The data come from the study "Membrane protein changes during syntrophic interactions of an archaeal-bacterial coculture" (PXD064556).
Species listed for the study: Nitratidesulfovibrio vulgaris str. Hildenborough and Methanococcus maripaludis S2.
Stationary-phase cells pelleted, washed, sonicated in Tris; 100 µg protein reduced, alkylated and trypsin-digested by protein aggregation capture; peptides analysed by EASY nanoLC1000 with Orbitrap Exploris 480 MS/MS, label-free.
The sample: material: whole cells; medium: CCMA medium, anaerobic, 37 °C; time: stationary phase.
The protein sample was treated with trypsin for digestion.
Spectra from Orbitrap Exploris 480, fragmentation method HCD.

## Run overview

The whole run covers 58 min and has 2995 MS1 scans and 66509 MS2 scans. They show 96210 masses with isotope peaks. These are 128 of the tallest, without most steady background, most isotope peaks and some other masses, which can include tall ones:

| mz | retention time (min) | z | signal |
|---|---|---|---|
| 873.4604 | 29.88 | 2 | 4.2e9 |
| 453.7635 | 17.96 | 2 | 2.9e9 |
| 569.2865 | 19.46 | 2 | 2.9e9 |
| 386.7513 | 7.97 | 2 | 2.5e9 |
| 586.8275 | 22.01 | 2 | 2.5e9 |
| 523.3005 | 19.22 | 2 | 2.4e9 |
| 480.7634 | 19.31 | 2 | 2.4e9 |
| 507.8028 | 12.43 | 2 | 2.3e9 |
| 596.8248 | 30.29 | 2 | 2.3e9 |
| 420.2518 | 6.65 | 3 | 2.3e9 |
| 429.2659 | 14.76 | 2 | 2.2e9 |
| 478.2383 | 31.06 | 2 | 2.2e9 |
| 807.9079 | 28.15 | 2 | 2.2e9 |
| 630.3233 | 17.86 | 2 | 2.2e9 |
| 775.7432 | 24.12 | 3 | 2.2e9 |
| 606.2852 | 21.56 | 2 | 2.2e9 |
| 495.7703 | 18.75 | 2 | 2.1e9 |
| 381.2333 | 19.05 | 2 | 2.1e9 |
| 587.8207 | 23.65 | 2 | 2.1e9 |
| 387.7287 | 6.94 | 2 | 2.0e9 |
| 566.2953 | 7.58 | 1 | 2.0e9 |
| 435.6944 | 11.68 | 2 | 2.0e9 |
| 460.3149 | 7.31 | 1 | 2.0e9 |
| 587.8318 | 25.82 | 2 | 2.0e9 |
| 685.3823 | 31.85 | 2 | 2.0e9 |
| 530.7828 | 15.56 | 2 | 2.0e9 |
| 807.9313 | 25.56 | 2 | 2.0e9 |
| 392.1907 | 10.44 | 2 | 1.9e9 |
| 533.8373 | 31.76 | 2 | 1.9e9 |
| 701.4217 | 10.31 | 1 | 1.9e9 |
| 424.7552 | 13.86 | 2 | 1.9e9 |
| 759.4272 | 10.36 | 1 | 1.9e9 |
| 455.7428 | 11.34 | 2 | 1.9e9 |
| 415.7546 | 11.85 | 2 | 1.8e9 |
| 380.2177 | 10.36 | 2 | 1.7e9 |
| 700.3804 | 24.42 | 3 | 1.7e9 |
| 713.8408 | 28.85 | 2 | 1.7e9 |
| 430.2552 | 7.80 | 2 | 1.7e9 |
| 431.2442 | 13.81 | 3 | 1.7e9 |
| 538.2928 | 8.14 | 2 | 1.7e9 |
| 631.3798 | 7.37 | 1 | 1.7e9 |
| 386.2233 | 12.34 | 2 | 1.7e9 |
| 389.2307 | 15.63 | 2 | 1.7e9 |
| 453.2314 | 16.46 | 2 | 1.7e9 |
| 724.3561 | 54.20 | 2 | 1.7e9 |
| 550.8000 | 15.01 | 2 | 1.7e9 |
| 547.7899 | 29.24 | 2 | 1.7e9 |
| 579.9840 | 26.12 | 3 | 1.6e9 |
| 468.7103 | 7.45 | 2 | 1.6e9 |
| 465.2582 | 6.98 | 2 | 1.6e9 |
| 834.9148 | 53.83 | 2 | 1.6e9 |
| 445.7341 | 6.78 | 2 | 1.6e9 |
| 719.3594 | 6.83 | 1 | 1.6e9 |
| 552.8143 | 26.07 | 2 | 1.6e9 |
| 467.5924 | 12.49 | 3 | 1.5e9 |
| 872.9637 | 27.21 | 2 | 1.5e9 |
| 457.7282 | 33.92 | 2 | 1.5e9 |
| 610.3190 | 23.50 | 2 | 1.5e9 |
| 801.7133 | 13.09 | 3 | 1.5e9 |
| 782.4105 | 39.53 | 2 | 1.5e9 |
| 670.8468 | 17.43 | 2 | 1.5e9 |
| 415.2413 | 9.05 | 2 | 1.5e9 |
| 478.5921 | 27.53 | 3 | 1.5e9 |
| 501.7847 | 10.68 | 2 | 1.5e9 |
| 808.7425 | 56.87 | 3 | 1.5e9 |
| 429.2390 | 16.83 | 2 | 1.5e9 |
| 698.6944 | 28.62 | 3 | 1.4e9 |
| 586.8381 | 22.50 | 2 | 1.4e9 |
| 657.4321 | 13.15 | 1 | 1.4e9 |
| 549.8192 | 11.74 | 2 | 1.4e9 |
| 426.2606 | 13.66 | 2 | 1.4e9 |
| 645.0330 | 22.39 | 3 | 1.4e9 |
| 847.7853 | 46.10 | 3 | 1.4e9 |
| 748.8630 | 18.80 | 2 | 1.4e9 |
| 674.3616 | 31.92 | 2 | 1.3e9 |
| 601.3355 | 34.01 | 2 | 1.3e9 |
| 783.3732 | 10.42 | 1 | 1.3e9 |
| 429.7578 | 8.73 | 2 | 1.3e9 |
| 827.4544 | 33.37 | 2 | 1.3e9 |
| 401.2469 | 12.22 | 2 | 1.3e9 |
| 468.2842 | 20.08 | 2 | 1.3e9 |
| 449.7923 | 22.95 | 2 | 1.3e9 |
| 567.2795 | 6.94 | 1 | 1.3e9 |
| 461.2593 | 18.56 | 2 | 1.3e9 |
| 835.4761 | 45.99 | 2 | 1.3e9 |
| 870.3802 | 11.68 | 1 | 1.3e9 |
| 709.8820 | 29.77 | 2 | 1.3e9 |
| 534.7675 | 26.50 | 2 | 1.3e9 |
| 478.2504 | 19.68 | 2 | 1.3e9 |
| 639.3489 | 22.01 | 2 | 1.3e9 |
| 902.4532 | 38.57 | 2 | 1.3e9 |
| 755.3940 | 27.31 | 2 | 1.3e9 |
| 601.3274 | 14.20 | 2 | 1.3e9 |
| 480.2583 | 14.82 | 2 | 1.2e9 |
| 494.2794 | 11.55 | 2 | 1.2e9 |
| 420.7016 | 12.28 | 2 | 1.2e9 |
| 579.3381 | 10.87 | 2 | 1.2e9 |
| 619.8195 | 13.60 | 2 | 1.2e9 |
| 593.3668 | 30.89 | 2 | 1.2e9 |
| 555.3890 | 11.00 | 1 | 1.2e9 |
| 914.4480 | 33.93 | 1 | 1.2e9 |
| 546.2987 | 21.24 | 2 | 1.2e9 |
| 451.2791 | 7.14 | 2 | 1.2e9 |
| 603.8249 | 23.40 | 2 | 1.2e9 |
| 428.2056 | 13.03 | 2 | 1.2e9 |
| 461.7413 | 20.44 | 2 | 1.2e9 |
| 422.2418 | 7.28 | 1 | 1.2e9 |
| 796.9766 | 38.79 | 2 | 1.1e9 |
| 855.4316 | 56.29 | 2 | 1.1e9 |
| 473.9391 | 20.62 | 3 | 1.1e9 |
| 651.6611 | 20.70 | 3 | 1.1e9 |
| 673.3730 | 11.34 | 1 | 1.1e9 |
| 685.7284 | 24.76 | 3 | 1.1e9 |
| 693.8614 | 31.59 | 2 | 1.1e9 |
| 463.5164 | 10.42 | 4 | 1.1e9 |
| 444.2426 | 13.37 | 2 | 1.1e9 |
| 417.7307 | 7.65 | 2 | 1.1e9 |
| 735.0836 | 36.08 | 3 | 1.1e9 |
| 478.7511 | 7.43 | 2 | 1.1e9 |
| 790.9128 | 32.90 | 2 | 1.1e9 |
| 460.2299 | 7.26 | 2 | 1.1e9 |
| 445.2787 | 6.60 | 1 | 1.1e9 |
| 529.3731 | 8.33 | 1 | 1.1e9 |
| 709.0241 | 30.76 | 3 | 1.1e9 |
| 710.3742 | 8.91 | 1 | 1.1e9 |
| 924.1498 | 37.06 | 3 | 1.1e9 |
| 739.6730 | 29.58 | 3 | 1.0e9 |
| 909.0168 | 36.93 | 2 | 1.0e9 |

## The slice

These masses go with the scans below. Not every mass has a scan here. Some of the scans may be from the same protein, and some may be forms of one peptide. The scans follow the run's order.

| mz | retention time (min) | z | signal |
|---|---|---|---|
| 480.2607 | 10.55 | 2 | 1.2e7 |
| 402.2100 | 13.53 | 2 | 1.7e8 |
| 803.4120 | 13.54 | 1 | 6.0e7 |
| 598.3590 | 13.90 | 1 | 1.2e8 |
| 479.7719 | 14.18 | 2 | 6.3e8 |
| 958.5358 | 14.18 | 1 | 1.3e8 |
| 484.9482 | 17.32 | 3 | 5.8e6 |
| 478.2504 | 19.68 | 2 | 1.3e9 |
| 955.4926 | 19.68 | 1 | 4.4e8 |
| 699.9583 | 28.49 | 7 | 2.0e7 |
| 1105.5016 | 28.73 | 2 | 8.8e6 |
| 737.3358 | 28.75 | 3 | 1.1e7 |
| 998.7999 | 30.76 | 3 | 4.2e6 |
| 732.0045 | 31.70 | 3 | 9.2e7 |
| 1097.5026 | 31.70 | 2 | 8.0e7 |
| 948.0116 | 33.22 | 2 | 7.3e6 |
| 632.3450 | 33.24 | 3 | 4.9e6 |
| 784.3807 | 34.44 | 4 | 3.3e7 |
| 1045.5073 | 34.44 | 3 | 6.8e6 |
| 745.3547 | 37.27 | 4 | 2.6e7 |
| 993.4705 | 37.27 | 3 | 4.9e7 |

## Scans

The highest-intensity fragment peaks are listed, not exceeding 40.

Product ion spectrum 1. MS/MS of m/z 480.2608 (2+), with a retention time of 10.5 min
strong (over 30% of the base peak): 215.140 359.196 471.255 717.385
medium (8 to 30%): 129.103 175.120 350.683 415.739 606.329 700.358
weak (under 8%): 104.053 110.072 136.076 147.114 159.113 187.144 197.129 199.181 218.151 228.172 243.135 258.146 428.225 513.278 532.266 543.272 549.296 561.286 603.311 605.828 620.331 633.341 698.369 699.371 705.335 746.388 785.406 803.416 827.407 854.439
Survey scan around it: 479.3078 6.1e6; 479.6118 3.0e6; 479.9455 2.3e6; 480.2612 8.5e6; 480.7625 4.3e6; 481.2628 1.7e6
Proposed sequence: ELPASMRR (strong)
Source protein: Pyruvate:ferredoxin oxidoreductase (poR, Q726T1, Nitratidesulfovibrio vulgaris)
Peak labels:
175.120: y1
549.296: y4
620.331: y5
717.385: y6
359.196: y6++
415.739: y7++
243.135: b2
785.406: b7
532.266: y4-NH3
603.311: y5-NH3
699.371: y6-H2O
700.358: y6-NH3
350.683: y6-NH3++
215.140: a2
471.255: parent-H2O++
543.272: internal PASMR
104.053: imm(M)

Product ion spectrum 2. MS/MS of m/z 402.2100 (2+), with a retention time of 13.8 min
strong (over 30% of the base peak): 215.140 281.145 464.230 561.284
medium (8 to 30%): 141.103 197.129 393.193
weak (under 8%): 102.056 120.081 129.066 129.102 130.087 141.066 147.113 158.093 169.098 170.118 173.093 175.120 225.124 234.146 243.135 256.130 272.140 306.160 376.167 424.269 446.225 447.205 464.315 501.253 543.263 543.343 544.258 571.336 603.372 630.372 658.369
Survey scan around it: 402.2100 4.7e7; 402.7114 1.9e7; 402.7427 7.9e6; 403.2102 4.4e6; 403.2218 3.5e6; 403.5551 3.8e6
Compared with scan 1, this peptide measures about 156.10 Da lighter. Recurring here: scan 1's b2 and y1. Shifted by that mass, divided by the ion's charge: scan 1's y4 to 393.193 (y3 here), y5 to 464.230 (y4 here), y6 to 561.284 (y5 here), y6++ to 281.145 (y5++ here).
Proposed sequence: ELPASMR (very strong)
Source protein: Pyruvate:ferredoxin oxidoreductase (poR, Q726T1, Nitratidesulfovibrio vulgaris)
Peak labels:
175.120: y1
306.160: y2
393.193: y3
464.230: y4
561.284: y5
281.145: y5++
243.135: b2
158.093: y1-NH3
376.167: y3-NH3
446.225: y4-H2O
447.205: y4-NH3
544.258: y5-NH3
272.140: y5-H2O++
225.124: b2-H2O
102.056: a1
215.140: a2
141.103: internal PA-CO
169.098: internal PA
256.130: internal PAS

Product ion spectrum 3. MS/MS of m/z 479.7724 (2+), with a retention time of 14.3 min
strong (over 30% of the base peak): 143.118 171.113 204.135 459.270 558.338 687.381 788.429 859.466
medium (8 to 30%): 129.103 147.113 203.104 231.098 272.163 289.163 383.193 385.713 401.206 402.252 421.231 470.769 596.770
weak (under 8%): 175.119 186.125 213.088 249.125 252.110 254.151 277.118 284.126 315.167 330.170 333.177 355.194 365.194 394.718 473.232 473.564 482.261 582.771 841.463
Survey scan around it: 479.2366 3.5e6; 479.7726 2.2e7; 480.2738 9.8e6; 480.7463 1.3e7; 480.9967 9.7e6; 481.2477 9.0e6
Proposed sequence: VATEVGLGGR (very strong)
Source protein: Pyruvate:ferredoxin oxidoreductase (poR, Q726T1, Nitratidesulfovibrio vulgaris)
Peak labels:
175.119: y1
289.163: y3
402.252: y4
459.270: y5
558.338: y6
687.381: y7
788.429: y8
394.718: y8++
859.466: y9
171.113: b2
272.163: b3
401.206: b4
385.713: y8-H2O++
841.463: y9-H2O
421.231: y9-H2O++
254.151: b3-H2O
383.193: b4-H2O
482.261: b5-H2O
143.118: a2
470.769: parent-H2O++
203.104: internal TE-CO
213.088: internal TE-H2O
231.098: internal TE
330.170: internal TEV

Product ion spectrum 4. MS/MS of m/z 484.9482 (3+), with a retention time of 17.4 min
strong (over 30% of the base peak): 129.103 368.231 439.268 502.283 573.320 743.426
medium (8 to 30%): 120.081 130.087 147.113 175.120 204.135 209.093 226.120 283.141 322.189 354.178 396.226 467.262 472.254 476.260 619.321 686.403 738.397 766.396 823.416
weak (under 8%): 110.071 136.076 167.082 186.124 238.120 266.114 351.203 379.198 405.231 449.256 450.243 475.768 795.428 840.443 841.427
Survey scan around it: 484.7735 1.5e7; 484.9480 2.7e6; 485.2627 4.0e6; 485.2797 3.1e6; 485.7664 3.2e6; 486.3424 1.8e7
Proposed sequence: KQLKFYNVDAVK (weak)
Source protein: Pyruvate:ferredoxin oxidoreductase (poR, Q726T1, Nitratidesulfovibrio vulgaris), if the peptide is right
Peak labels:
147.113: y1
129.103: y1-H2O
130.087: y1-NH3
396.226: b6-NH3++
502.283: b8-H2O++
120.081: imm(F)
136.076: imm(Y)

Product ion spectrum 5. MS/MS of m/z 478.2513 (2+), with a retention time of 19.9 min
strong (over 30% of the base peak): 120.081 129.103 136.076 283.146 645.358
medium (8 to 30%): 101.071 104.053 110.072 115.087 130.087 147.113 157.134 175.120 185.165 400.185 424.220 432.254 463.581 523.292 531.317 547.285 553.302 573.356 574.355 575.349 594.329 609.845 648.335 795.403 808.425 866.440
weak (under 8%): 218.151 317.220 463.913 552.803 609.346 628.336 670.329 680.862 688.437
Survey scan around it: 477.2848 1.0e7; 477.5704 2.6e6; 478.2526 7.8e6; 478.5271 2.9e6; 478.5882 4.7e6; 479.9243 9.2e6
Proposed sequence: FYNVDAVK (very strong)
Source protein: Pyruvate:ferredoxin oxidoreductase (poR, Q726T1, Nitratidesulfovibrio vulgaris)
Peak labels:
147.113: y1
317.220: y3
531.317: y5
645.358: y6
808.425: y7
129.103: y1-H2O
130.087: y1-NH3
628.336: y6-NH3
283.146: a2
400.185: internal NVDA
120.081: imm(F)
136.076: imm(Y)

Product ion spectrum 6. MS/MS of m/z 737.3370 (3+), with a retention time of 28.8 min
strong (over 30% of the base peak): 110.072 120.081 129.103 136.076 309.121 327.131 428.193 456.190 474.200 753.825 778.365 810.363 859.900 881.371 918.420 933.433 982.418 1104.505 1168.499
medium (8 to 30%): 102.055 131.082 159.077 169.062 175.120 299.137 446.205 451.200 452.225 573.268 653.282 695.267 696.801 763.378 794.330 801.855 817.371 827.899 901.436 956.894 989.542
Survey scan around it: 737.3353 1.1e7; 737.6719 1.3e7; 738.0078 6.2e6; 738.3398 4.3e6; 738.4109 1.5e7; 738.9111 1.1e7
Proposed sequence: EGGTFVLNSHWTSVEDM[+15.9949]ER (very strong)
Source protein: Pyruvate:ferredoxin oxidoreductase (poR, Q726T1, Nitratidesulfovibrio vulgaris)
Peak labels:
175.120: y1
451.200: y3
695.267: y5
881.371: y7
982.418: y8
1168.499: y9
653.282: y10++
696.801: y11++
753.825: y12++
810.363: y13++
859.900: y14++
933.433: y15++
817.371: y7-CH4SO
918.420: y8-CH4SO
1104.505: y9-CH4SO
778.365: y13-CH4SO++
801.855: y13-NH3++
827.899: y14-CH4SO++
901.436: y15-CH4SO++
169.062: b2-H2O
327.131: b4-H2O
474.200: b5-H2O
573.268: b6-H2O
102.055: a1
159.077: a2
452.225: internal LNSH
110.072: imm(H)
120.081: imm(F)

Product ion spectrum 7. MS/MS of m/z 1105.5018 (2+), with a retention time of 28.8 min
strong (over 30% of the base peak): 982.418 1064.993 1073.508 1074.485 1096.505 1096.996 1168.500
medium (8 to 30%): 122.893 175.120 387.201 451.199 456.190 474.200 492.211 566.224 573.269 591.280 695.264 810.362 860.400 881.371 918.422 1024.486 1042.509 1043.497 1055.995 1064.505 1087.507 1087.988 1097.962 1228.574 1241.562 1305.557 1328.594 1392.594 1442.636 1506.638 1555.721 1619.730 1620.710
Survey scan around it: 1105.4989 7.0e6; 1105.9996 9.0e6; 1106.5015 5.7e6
The same neutral mass as scan 6, at another charge and at about the same time. Shared peaks include that scan's y1, y3, y5, y7, y8, y9 and y13++.
Proposed sequence: EGGTFVLNSHWTSVEDM[+15.9949]ER (very strong)
Source protein: Pyruvate:ferredoxin oxidoreductase (poR, Q726T1, Nitratidesulfovibrio vulgaris)
Peak labels:
175.120: y1
451.199: y3
566.224: y4
695.264: y5
881.371: y7
982.418: y8
1168.500: y9
1305.557: y10
1392.594: y11
1506.638: y12
1619.730: y13
810.362: y13++
492.211: b5
591.280: b6
1042.509: b10
1228.574: b11
387.201: y3-CH4SO
918.422: y8-CH4SO
1241.562: y10-CH4SO
1328.594: y11-CH4SO
1442.636: y12-CH4SO
1555.721: y13-CH4SO
474.200: b5-H2O
573.269: b6-H2O
1024.486: b10-H2O

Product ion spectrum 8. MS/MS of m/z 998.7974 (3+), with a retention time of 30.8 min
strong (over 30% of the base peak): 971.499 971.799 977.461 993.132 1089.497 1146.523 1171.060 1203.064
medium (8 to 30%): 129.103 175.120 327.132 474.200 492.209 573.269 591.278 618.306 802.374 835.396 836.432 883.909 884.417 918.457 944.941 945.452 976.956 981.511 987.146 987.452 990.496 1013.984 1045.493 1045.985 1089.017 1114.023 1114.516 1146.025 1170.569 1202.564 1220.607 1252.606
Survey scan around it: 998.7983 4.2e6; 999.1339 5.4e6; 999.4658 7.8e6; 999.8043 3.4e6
Against scan 6, the neutral mass is about 784.38 Da heavier. The peaks in common include that scan's y1. Moved by the same mass, divided by the ion's charge: scan 6's y10++ to 1045.493 (y17++ here), y12++ to 1146.025 (y19++ here), y13++ to 1202.564 (y20++ here).
Proposed sequence: EGGTFVLNSHWTSVEDM[+15.9949]ERELPASMR (weak); alternatively EGGTFVLNSHWTSVEDMERELPASM[+15.9949]R (weak)
Same sequence; the site is what is uncertain.
Source protein: Pyruvate:ferredoxin oxidoreductase (poR, Q726T1, Nitratidesulfovibrio vulgaris)
Peak labels for the first candidate:
175.120: y1
618.306: y10++
883.909: y15++
976.956: y16++
1045.493: y17++
1089.017: y18++
1146.025: y19++
1202.564: y20++
492.209: b5
591.278: b6
1114.023: y19-CH4SO++
1170.569: y20-CH4SO++
327.132: b4-H2O
474.200: b5-H2O
573.269: b6-H2O
993.132: parent-NH3+++
1114.516: y19-CH4SO++ isotope
1146.523: y19++ isotope
1203.064: y20++ isotope

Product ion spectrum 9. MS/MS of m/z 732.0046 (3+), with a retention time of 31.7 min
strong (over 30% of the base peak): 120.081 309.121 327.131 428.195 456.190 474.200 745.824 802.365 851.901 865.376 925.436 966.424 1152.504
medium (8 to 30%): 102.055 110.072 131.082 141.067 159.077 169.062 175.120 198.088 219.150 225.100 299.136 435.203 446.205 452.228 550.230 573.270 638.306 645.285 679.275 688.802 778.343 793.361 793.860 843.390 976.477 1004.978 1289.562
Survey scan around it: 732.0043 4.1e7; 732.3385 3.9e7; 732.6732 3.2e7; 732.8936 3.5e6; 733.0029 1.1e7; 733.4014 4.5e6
Relative to scan 7, this peptide measures about 16.00 Da lighter. Shared peaks include scan 7's y1. Shifted by that mass: that scan's y3 to 435.203, y4 to 550.230, y5 to 679.275, y7 to 865.376, y8 to 966.424.
Proposed sequence: EGGTFVLNSHWTSVEDMER (very strong)
Source protein: Pyruvate:ferredoxin oxidoreductase (poR, Q726T1, Nitratidesulfovibrio vulgaris)
Peak labels:
175.120: y1
435.203: y3
550.230: y4
679.275: y5
778.343: y6
865.376: y7
966.424: y8
1152.504: y9
1289.562: y10
645.285: y10++
688.802: y11++
745.824: y12++
802.365: y13++
851.901: y14++
925.436: y15++
793.361: y13-H2O++
793.860: y13-NH3++
843.390: y14-NH3++
169.062: b2-H2O
327.131: b4-H2O
474.200: b5-H2O
573.270: b6-H2O
102.055: a1
159.077: a2
225.100: internal SH
452.228: internal LNSH
110.072: imm(H)
120.081: imm(F)

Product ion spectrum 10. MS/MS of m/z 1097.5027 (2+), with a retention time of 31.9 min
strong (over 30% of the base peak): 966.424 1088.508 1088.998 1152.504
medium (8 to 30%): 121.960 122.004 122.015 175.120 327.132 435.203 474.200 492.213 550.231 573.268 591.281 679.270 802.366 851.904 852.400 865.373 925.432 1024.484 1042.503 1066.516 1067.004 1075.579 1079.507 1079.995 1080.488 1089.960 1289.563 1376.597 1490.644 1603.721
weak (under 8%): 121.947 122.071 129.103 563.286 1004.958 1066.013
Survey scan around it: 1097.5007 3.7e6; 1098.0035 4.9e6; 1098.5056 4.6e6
The same neutral mass as scan 9, at another charge and at about the same time. Recurring here: that scan's y5, y7, y8, y9, y10, y13++, y14++ and y15++.
Proposed sequence: EGGTFVLNSHWTSVEDMER (very strong)
Source protein: Pyruvate:ferredoxin oxidoreductase (poR, Q726T1, Nitratidesulfovibrio vulgaris)
Peak labels:
175.120: y1
435.203: y3
550.231: y4
679.270: y5
865.373: y7
966.424: y8
1152.504: y9
1289.563: y10
1376.597: y11
1490.644: y12
1603.721: y13
802.366: y13++
851.904: y14++
925.432: y15++
492.213: b5
591.281: b6
1042.503: b10
327.132: b4-H2O
474.200: b5-H2O
573.268: b6-H2O
1024.484: b10-H2O
563.286: a6
1088.998: parent-NH3++
852.400: y14++ isotope

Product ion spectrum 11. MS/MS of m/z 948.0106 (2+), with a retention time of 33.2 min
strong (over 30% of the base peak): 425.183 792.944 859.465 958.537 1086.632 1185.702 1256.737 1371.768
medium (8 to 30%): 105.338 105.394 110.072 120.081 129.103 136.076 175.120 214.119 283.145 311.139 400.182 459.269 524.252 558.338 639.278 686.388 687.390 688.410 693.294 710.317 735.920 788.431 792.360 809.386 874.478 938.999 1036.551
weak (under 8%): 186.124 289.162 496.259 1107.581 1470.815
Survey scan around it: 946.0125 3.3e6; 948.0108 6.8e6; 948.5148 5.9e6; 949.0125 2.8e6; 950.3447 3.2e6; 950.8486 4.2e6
Relative to scan 3, the neutral mass is about 936.48 Da heavier. The peaks in common include that scan's y1, y3, y5, y6, y7, y8 and y9. Shifted by that mass: that scan's b2 to 1107.581 (b10 here).
Proposed sequence: FYNVDAVKVATEVGLGGR (very strong)
Source protein: Pyruvate:ferredoxin oxidoreductase (poR, Q726T1, Nitratidesulfovibrio vulgaris)
Peak labels:
175.120: y1
289.162: y3
459.269: y5
558.338: y6
687.390: y7
788.431: y8
859.465: y9
958.537: y10
1086.632: y11
1185.702: y12
1256.737: y13
1371.768: y14
686.388: y14++
1470.815: y15
735.920: y15++
792.944: y16++
874.478: y17++
311.139: b2
425.183: b3
524.252: b4
639.278: b5
710.317: b6
809.386: b7
1036.551: b9
1107.581: b10
693.294: b6-NH3
792.360: b7-NH3
283.145: a2
496.259: a4
938.999: parent-H2O++
186.124: internal NV-CO
214.119: internal NV
400.182: internal NVDA
120.081: imm(F)
136.076: imm(Y)

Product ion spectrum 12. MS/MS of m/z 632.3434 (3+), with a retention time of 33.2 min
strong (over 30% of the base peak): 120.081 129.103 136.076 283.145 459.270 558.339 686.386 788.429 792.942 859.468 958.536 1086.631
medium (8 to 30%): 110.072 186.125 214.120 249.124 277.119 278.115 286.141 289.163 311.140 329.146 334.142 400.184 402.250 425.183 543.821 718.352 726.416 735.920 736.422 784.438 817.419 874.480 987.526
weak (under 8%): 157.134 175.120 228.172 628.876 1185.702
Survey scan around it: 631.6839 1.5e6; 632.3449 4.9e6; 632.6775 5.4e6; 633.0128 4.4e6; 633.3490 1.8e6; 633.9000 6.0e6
Same neutral mass as scan 11, at another charge and at about the same time. The peaks in common include scan 11's y9, y10, y11, y12, y14++, y15++, y16++ and y17++.
Proposed sequence: FYNVDAVKVATEVGLGGR (very strong)
Source protein: Pyruvate:ferredoxin oxidoreductase (poR, Q726T1, Nitratidesulfovibrio vulgaris)
Peak labels:
175.120: y1
289.163: y3
402.250: y4
459.270: y5
558.339: y6
788.429: y8
859.468: y9
958.536: y10
1086.631: y11
543.821: y11++
1185.702: y12
628.876: y13++
686.386: y14++
735.920: y15++
792.942: y16++
874.480: y17++
311.140: b2
425.183: b3
283.145: a2
186.125: internal NV-CO
214.120: internal NV
228.172: internal VK
278.115: internal YN
286.141: internal VDA
329.146: internal NVD
400.184: internal NVDA
120.081: imm(F)
136.076: imm(Y)
736.422: y15++ isotope

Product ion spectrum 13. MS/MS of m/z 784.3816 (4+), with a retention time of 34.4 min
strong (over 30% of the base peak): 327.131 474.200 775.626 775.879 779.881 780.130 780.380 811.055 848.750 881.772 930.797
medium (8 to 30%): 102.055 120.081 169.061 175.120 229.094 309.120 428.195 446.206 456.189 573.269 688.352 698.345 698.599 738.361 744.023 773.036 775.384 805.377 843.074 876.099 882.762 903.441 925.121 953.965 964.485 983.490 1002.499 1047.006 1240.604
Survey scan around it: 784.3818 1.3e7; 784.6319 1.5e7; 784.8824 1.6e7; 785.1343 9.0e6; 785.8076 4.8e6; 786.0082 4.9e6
Proposed sequence: EGGTFVLNSHWTSVEDMERELPASMRR (very strong)
Source protein: Pyruvate:ferredoxin oxidoreductase (poR, Q726T1, Nitratidesulfovibrio vulgaris)
Peak labels:
175.120: y1
688.352: y11++
903.441: y15++
953.965: y16++
1047.006: y17++
698.345: y17+++
744.023: y18+++
773.036: y19+++
811.055: y20+++
848.750: y21+++
881.772: y22+++
930.797: y23+++
964.485: y24+++
983.490: y25+++
1002.499: y26+++
169.061: b2-H2O
327.131: b4-H2O
474.200: b5-H2O
573.269: b6-H2O
102.055: a1
779.881: parent-H2O++++
780.130: parent-NH3++++
120.081: imm(F)
780.380: parent-NH3++++ isotope

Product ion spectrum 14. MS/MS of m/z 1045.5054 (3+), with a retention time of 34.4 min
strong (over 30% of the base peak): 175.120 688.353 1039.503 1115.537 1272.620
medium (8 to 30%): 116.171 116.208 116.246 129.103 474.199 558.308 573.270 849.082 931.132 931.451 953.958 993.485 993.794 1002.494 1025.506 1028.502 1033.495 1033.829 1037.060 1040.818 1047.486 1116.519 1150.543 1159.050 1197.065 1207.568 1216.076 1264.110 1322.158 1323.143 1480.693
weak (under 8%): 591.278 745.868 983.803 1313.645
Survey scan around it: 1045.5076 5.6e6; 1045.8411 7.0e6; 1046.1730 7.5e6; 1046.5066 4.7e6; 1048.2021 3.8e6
Same neutral mass as scan 13, in a different charge state and at about the same time. Shared peaks include scan 13's y1, y11++, y16++ and y26+++.
Proposed sequence: EGGTFVLNSHWTSVEDMERELPASMRR (strong)
Source protein: Pyruvate:ferredoxin oxidoreductase (poR, Q726T1, Nitratidesulfovibrio vulgaris)
Peak labels:
175.120: y1
558.308: y9++
688.353: y11++
745.868: y12++
953.958: y16++
1115.537: y18++
1159.050: y19++
1216.076: y20++
1272.620: y21++
1322.158: y22++
1002.494: y26+++
591.278: b6
1480.693: b26++
1150.543: y19-NH3++
1207.568: y20-NH3++
1264.110: y21-NH3++
1313.645: y22-NH3++
474.199: b5-H2O
573.270: b6-H2O
1039.503: parent-H2O+++

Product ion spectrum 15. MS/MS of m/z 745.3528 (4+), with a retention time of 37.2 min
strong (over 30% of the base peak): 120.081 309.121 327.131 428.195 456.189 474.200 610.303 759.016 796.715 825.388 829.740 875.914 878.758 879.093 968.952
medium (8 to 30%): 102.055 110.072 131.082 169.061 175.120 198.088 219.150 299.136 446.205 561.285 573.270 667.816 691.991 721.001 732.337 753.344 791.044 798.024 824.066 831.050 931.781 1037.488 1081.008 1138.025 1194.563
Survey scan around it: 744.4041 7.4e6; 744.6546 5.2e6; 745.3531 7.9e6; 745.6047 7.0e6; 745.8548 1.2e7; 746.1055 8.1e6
Against scan 14, this peptide measures about 156.11 Da lighter. Recurring here: scan 14's y1. Moved by the same mass, divided by the ion's charge: scan 14's y11++ to 610.303 (y10++ here), y12++ to 667.816 (y11++ here), y16++ to 875.914 (y15++ here), y18++ to 1037.488 (y17++ here), y19++ to 1081.008 (y18++ here).
Proposed sequence: EGGTFVLNSHWTSVEDMERELPASMR (very strong)
Source protein: Pyruvate:ferredoxin oxidoreductase (poR, Q726T1, Nitratidesulfovibrio vulgaris)
Peak labels:
175.120: y1
561.285: y5
610.303: y10++
667.816: y11++
732.337: y12++
825.388: y14++
875.914: y15++
968.952: y16++
1037.488: y17++
691.991: y17+++
1081.008: y18++
721.001: y18+++
1138.025: y19++
759.016: y19+++
1194.563: y20++
796.715: y20+++
829.740: y21+++
878.758: y22+++
169.061: b2-H2O
327.131: b4-H2O
474.200: b5-H2O
573.270: b6-H2O
102.055: a1
110.072: imm(H)
120.081: imm(F)
879.093: y22+++ isotope

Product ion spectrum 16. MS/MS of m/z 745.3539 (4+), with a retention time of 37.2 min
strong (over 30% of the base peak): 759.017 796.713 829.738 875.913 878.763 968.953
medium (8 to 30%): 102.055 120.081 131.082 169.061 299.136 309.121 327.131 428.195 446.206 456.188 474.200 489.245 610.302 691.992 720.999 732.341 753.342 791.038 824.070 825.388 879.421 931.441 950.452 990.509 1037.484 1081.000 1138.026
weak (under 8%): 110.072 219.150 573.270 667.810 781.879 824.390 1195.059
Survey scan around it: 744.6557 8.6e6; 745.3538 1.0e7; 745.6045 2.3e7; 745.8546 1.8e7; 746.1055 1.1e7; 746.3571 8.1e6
Same precursor as scan 15 and at about the same time. The peaks in common include scan 15's y17+++, y18++, y18+++, y19++, y19+++, y20+++, y21+++ and y22+++.
Proposed sequence: EGGTFVLNSHWTSVEDMERELPASMR (very strong)
Source protein: Pyruvate:ferredoxin oxidoreductase (poR, Q726T1, Nitratidesulfovibrio vulgaris)
Peak labels:
610.302: y10++
667.810: y11++
732.341: y12++
781.879: y13++
825.388: y14++
875.913: y15++
968.953: y16++
1037.484: y17++
691.992: y17+++
1081.000: y18++
720.999: y18+++
1138.026: y19++
759.017: y19+++
796.713: y20+++
829.738: y21+++
878.763: y22+++
931.441: y24+++
950.452: y25+++
169.061: b2-H2O
327.131: b4-H2O
474.200: b5-H2O
573.270: b6-H2O
102.055: a1
110.072: imm(H)
120.081: imm(F)

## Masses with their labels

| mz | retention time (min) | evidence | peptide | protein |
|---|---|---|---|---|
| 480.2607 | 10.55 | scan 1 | ELPASMRR | poR |
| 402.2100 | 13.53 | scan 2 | ELPASMR | poR |
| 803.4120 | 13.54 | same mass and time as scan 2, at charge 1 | ELPASMR | poR |
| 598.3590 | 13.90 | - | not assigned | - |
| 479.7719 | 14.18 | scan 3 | VATEVGLGGR | poR |
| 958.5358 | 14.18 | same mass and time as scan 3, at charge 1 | VATEVGLGGR | poR |
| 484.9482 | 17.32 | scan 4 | KQLKFYNVDAVK (only a guess) | poR, if the peptide is right |
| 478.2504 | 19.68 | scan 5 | FYNVDAVK | poR |
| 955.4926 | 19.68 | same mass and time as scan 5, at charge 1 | FYNVDAVK | poR |
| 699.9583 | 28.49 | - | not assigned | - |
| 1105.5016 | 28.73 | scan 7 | EGGTFVLNSHWTSVEDM[+15.9949]ER | poR |
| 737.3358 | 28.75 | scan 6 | EGGTFVLNSHWTSVEDM[+15.9949]ER | poR |
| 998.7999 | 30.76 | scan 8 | EGGTFVLNSHWTSVEDM[+15.9949]ERELPASMR (site uncertain) | poR |
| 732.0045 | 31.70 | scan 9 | EGGTFVLNSHWTSVEDMER | poR |
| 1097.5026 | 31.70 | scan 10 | EGGTFVLNSHWTSVEDMER | poR |
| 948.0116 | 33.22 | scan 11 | FYNVDAVKVATEVGLGGR | poR |
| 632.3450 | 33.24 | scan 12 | FYNVDAVKVATEVGLGGR | poR |
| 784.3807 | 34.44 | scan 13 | EGGTFVLNSHWTSVEDMERELPASMRR | poR |
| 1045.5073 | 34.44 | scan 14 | EGGTFVLNSHWTSVEDMERELPASMRR | poR |
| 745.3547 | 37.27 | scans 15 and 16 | EGGTFVLNSHWTSVEDMERELPASMR | poR |
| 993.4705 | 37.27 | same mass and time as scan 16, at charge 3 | EGGTFVLNSHWTSVEDMERELPASMR | poR |

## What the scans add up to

- Scans 1, 2, 3, 5, 6, 7, 8, 9, 10, 11, 12, 13, 14, 15 and 16: 8 peptides of Pyruvate:ferredoxin oxidoreductase (poR, Q726T1, Nitratidesulfovibrio vulgaris). These scans cover residues 505-531 and 540-557 of its 1215 residues. Scan 4 may belong here too.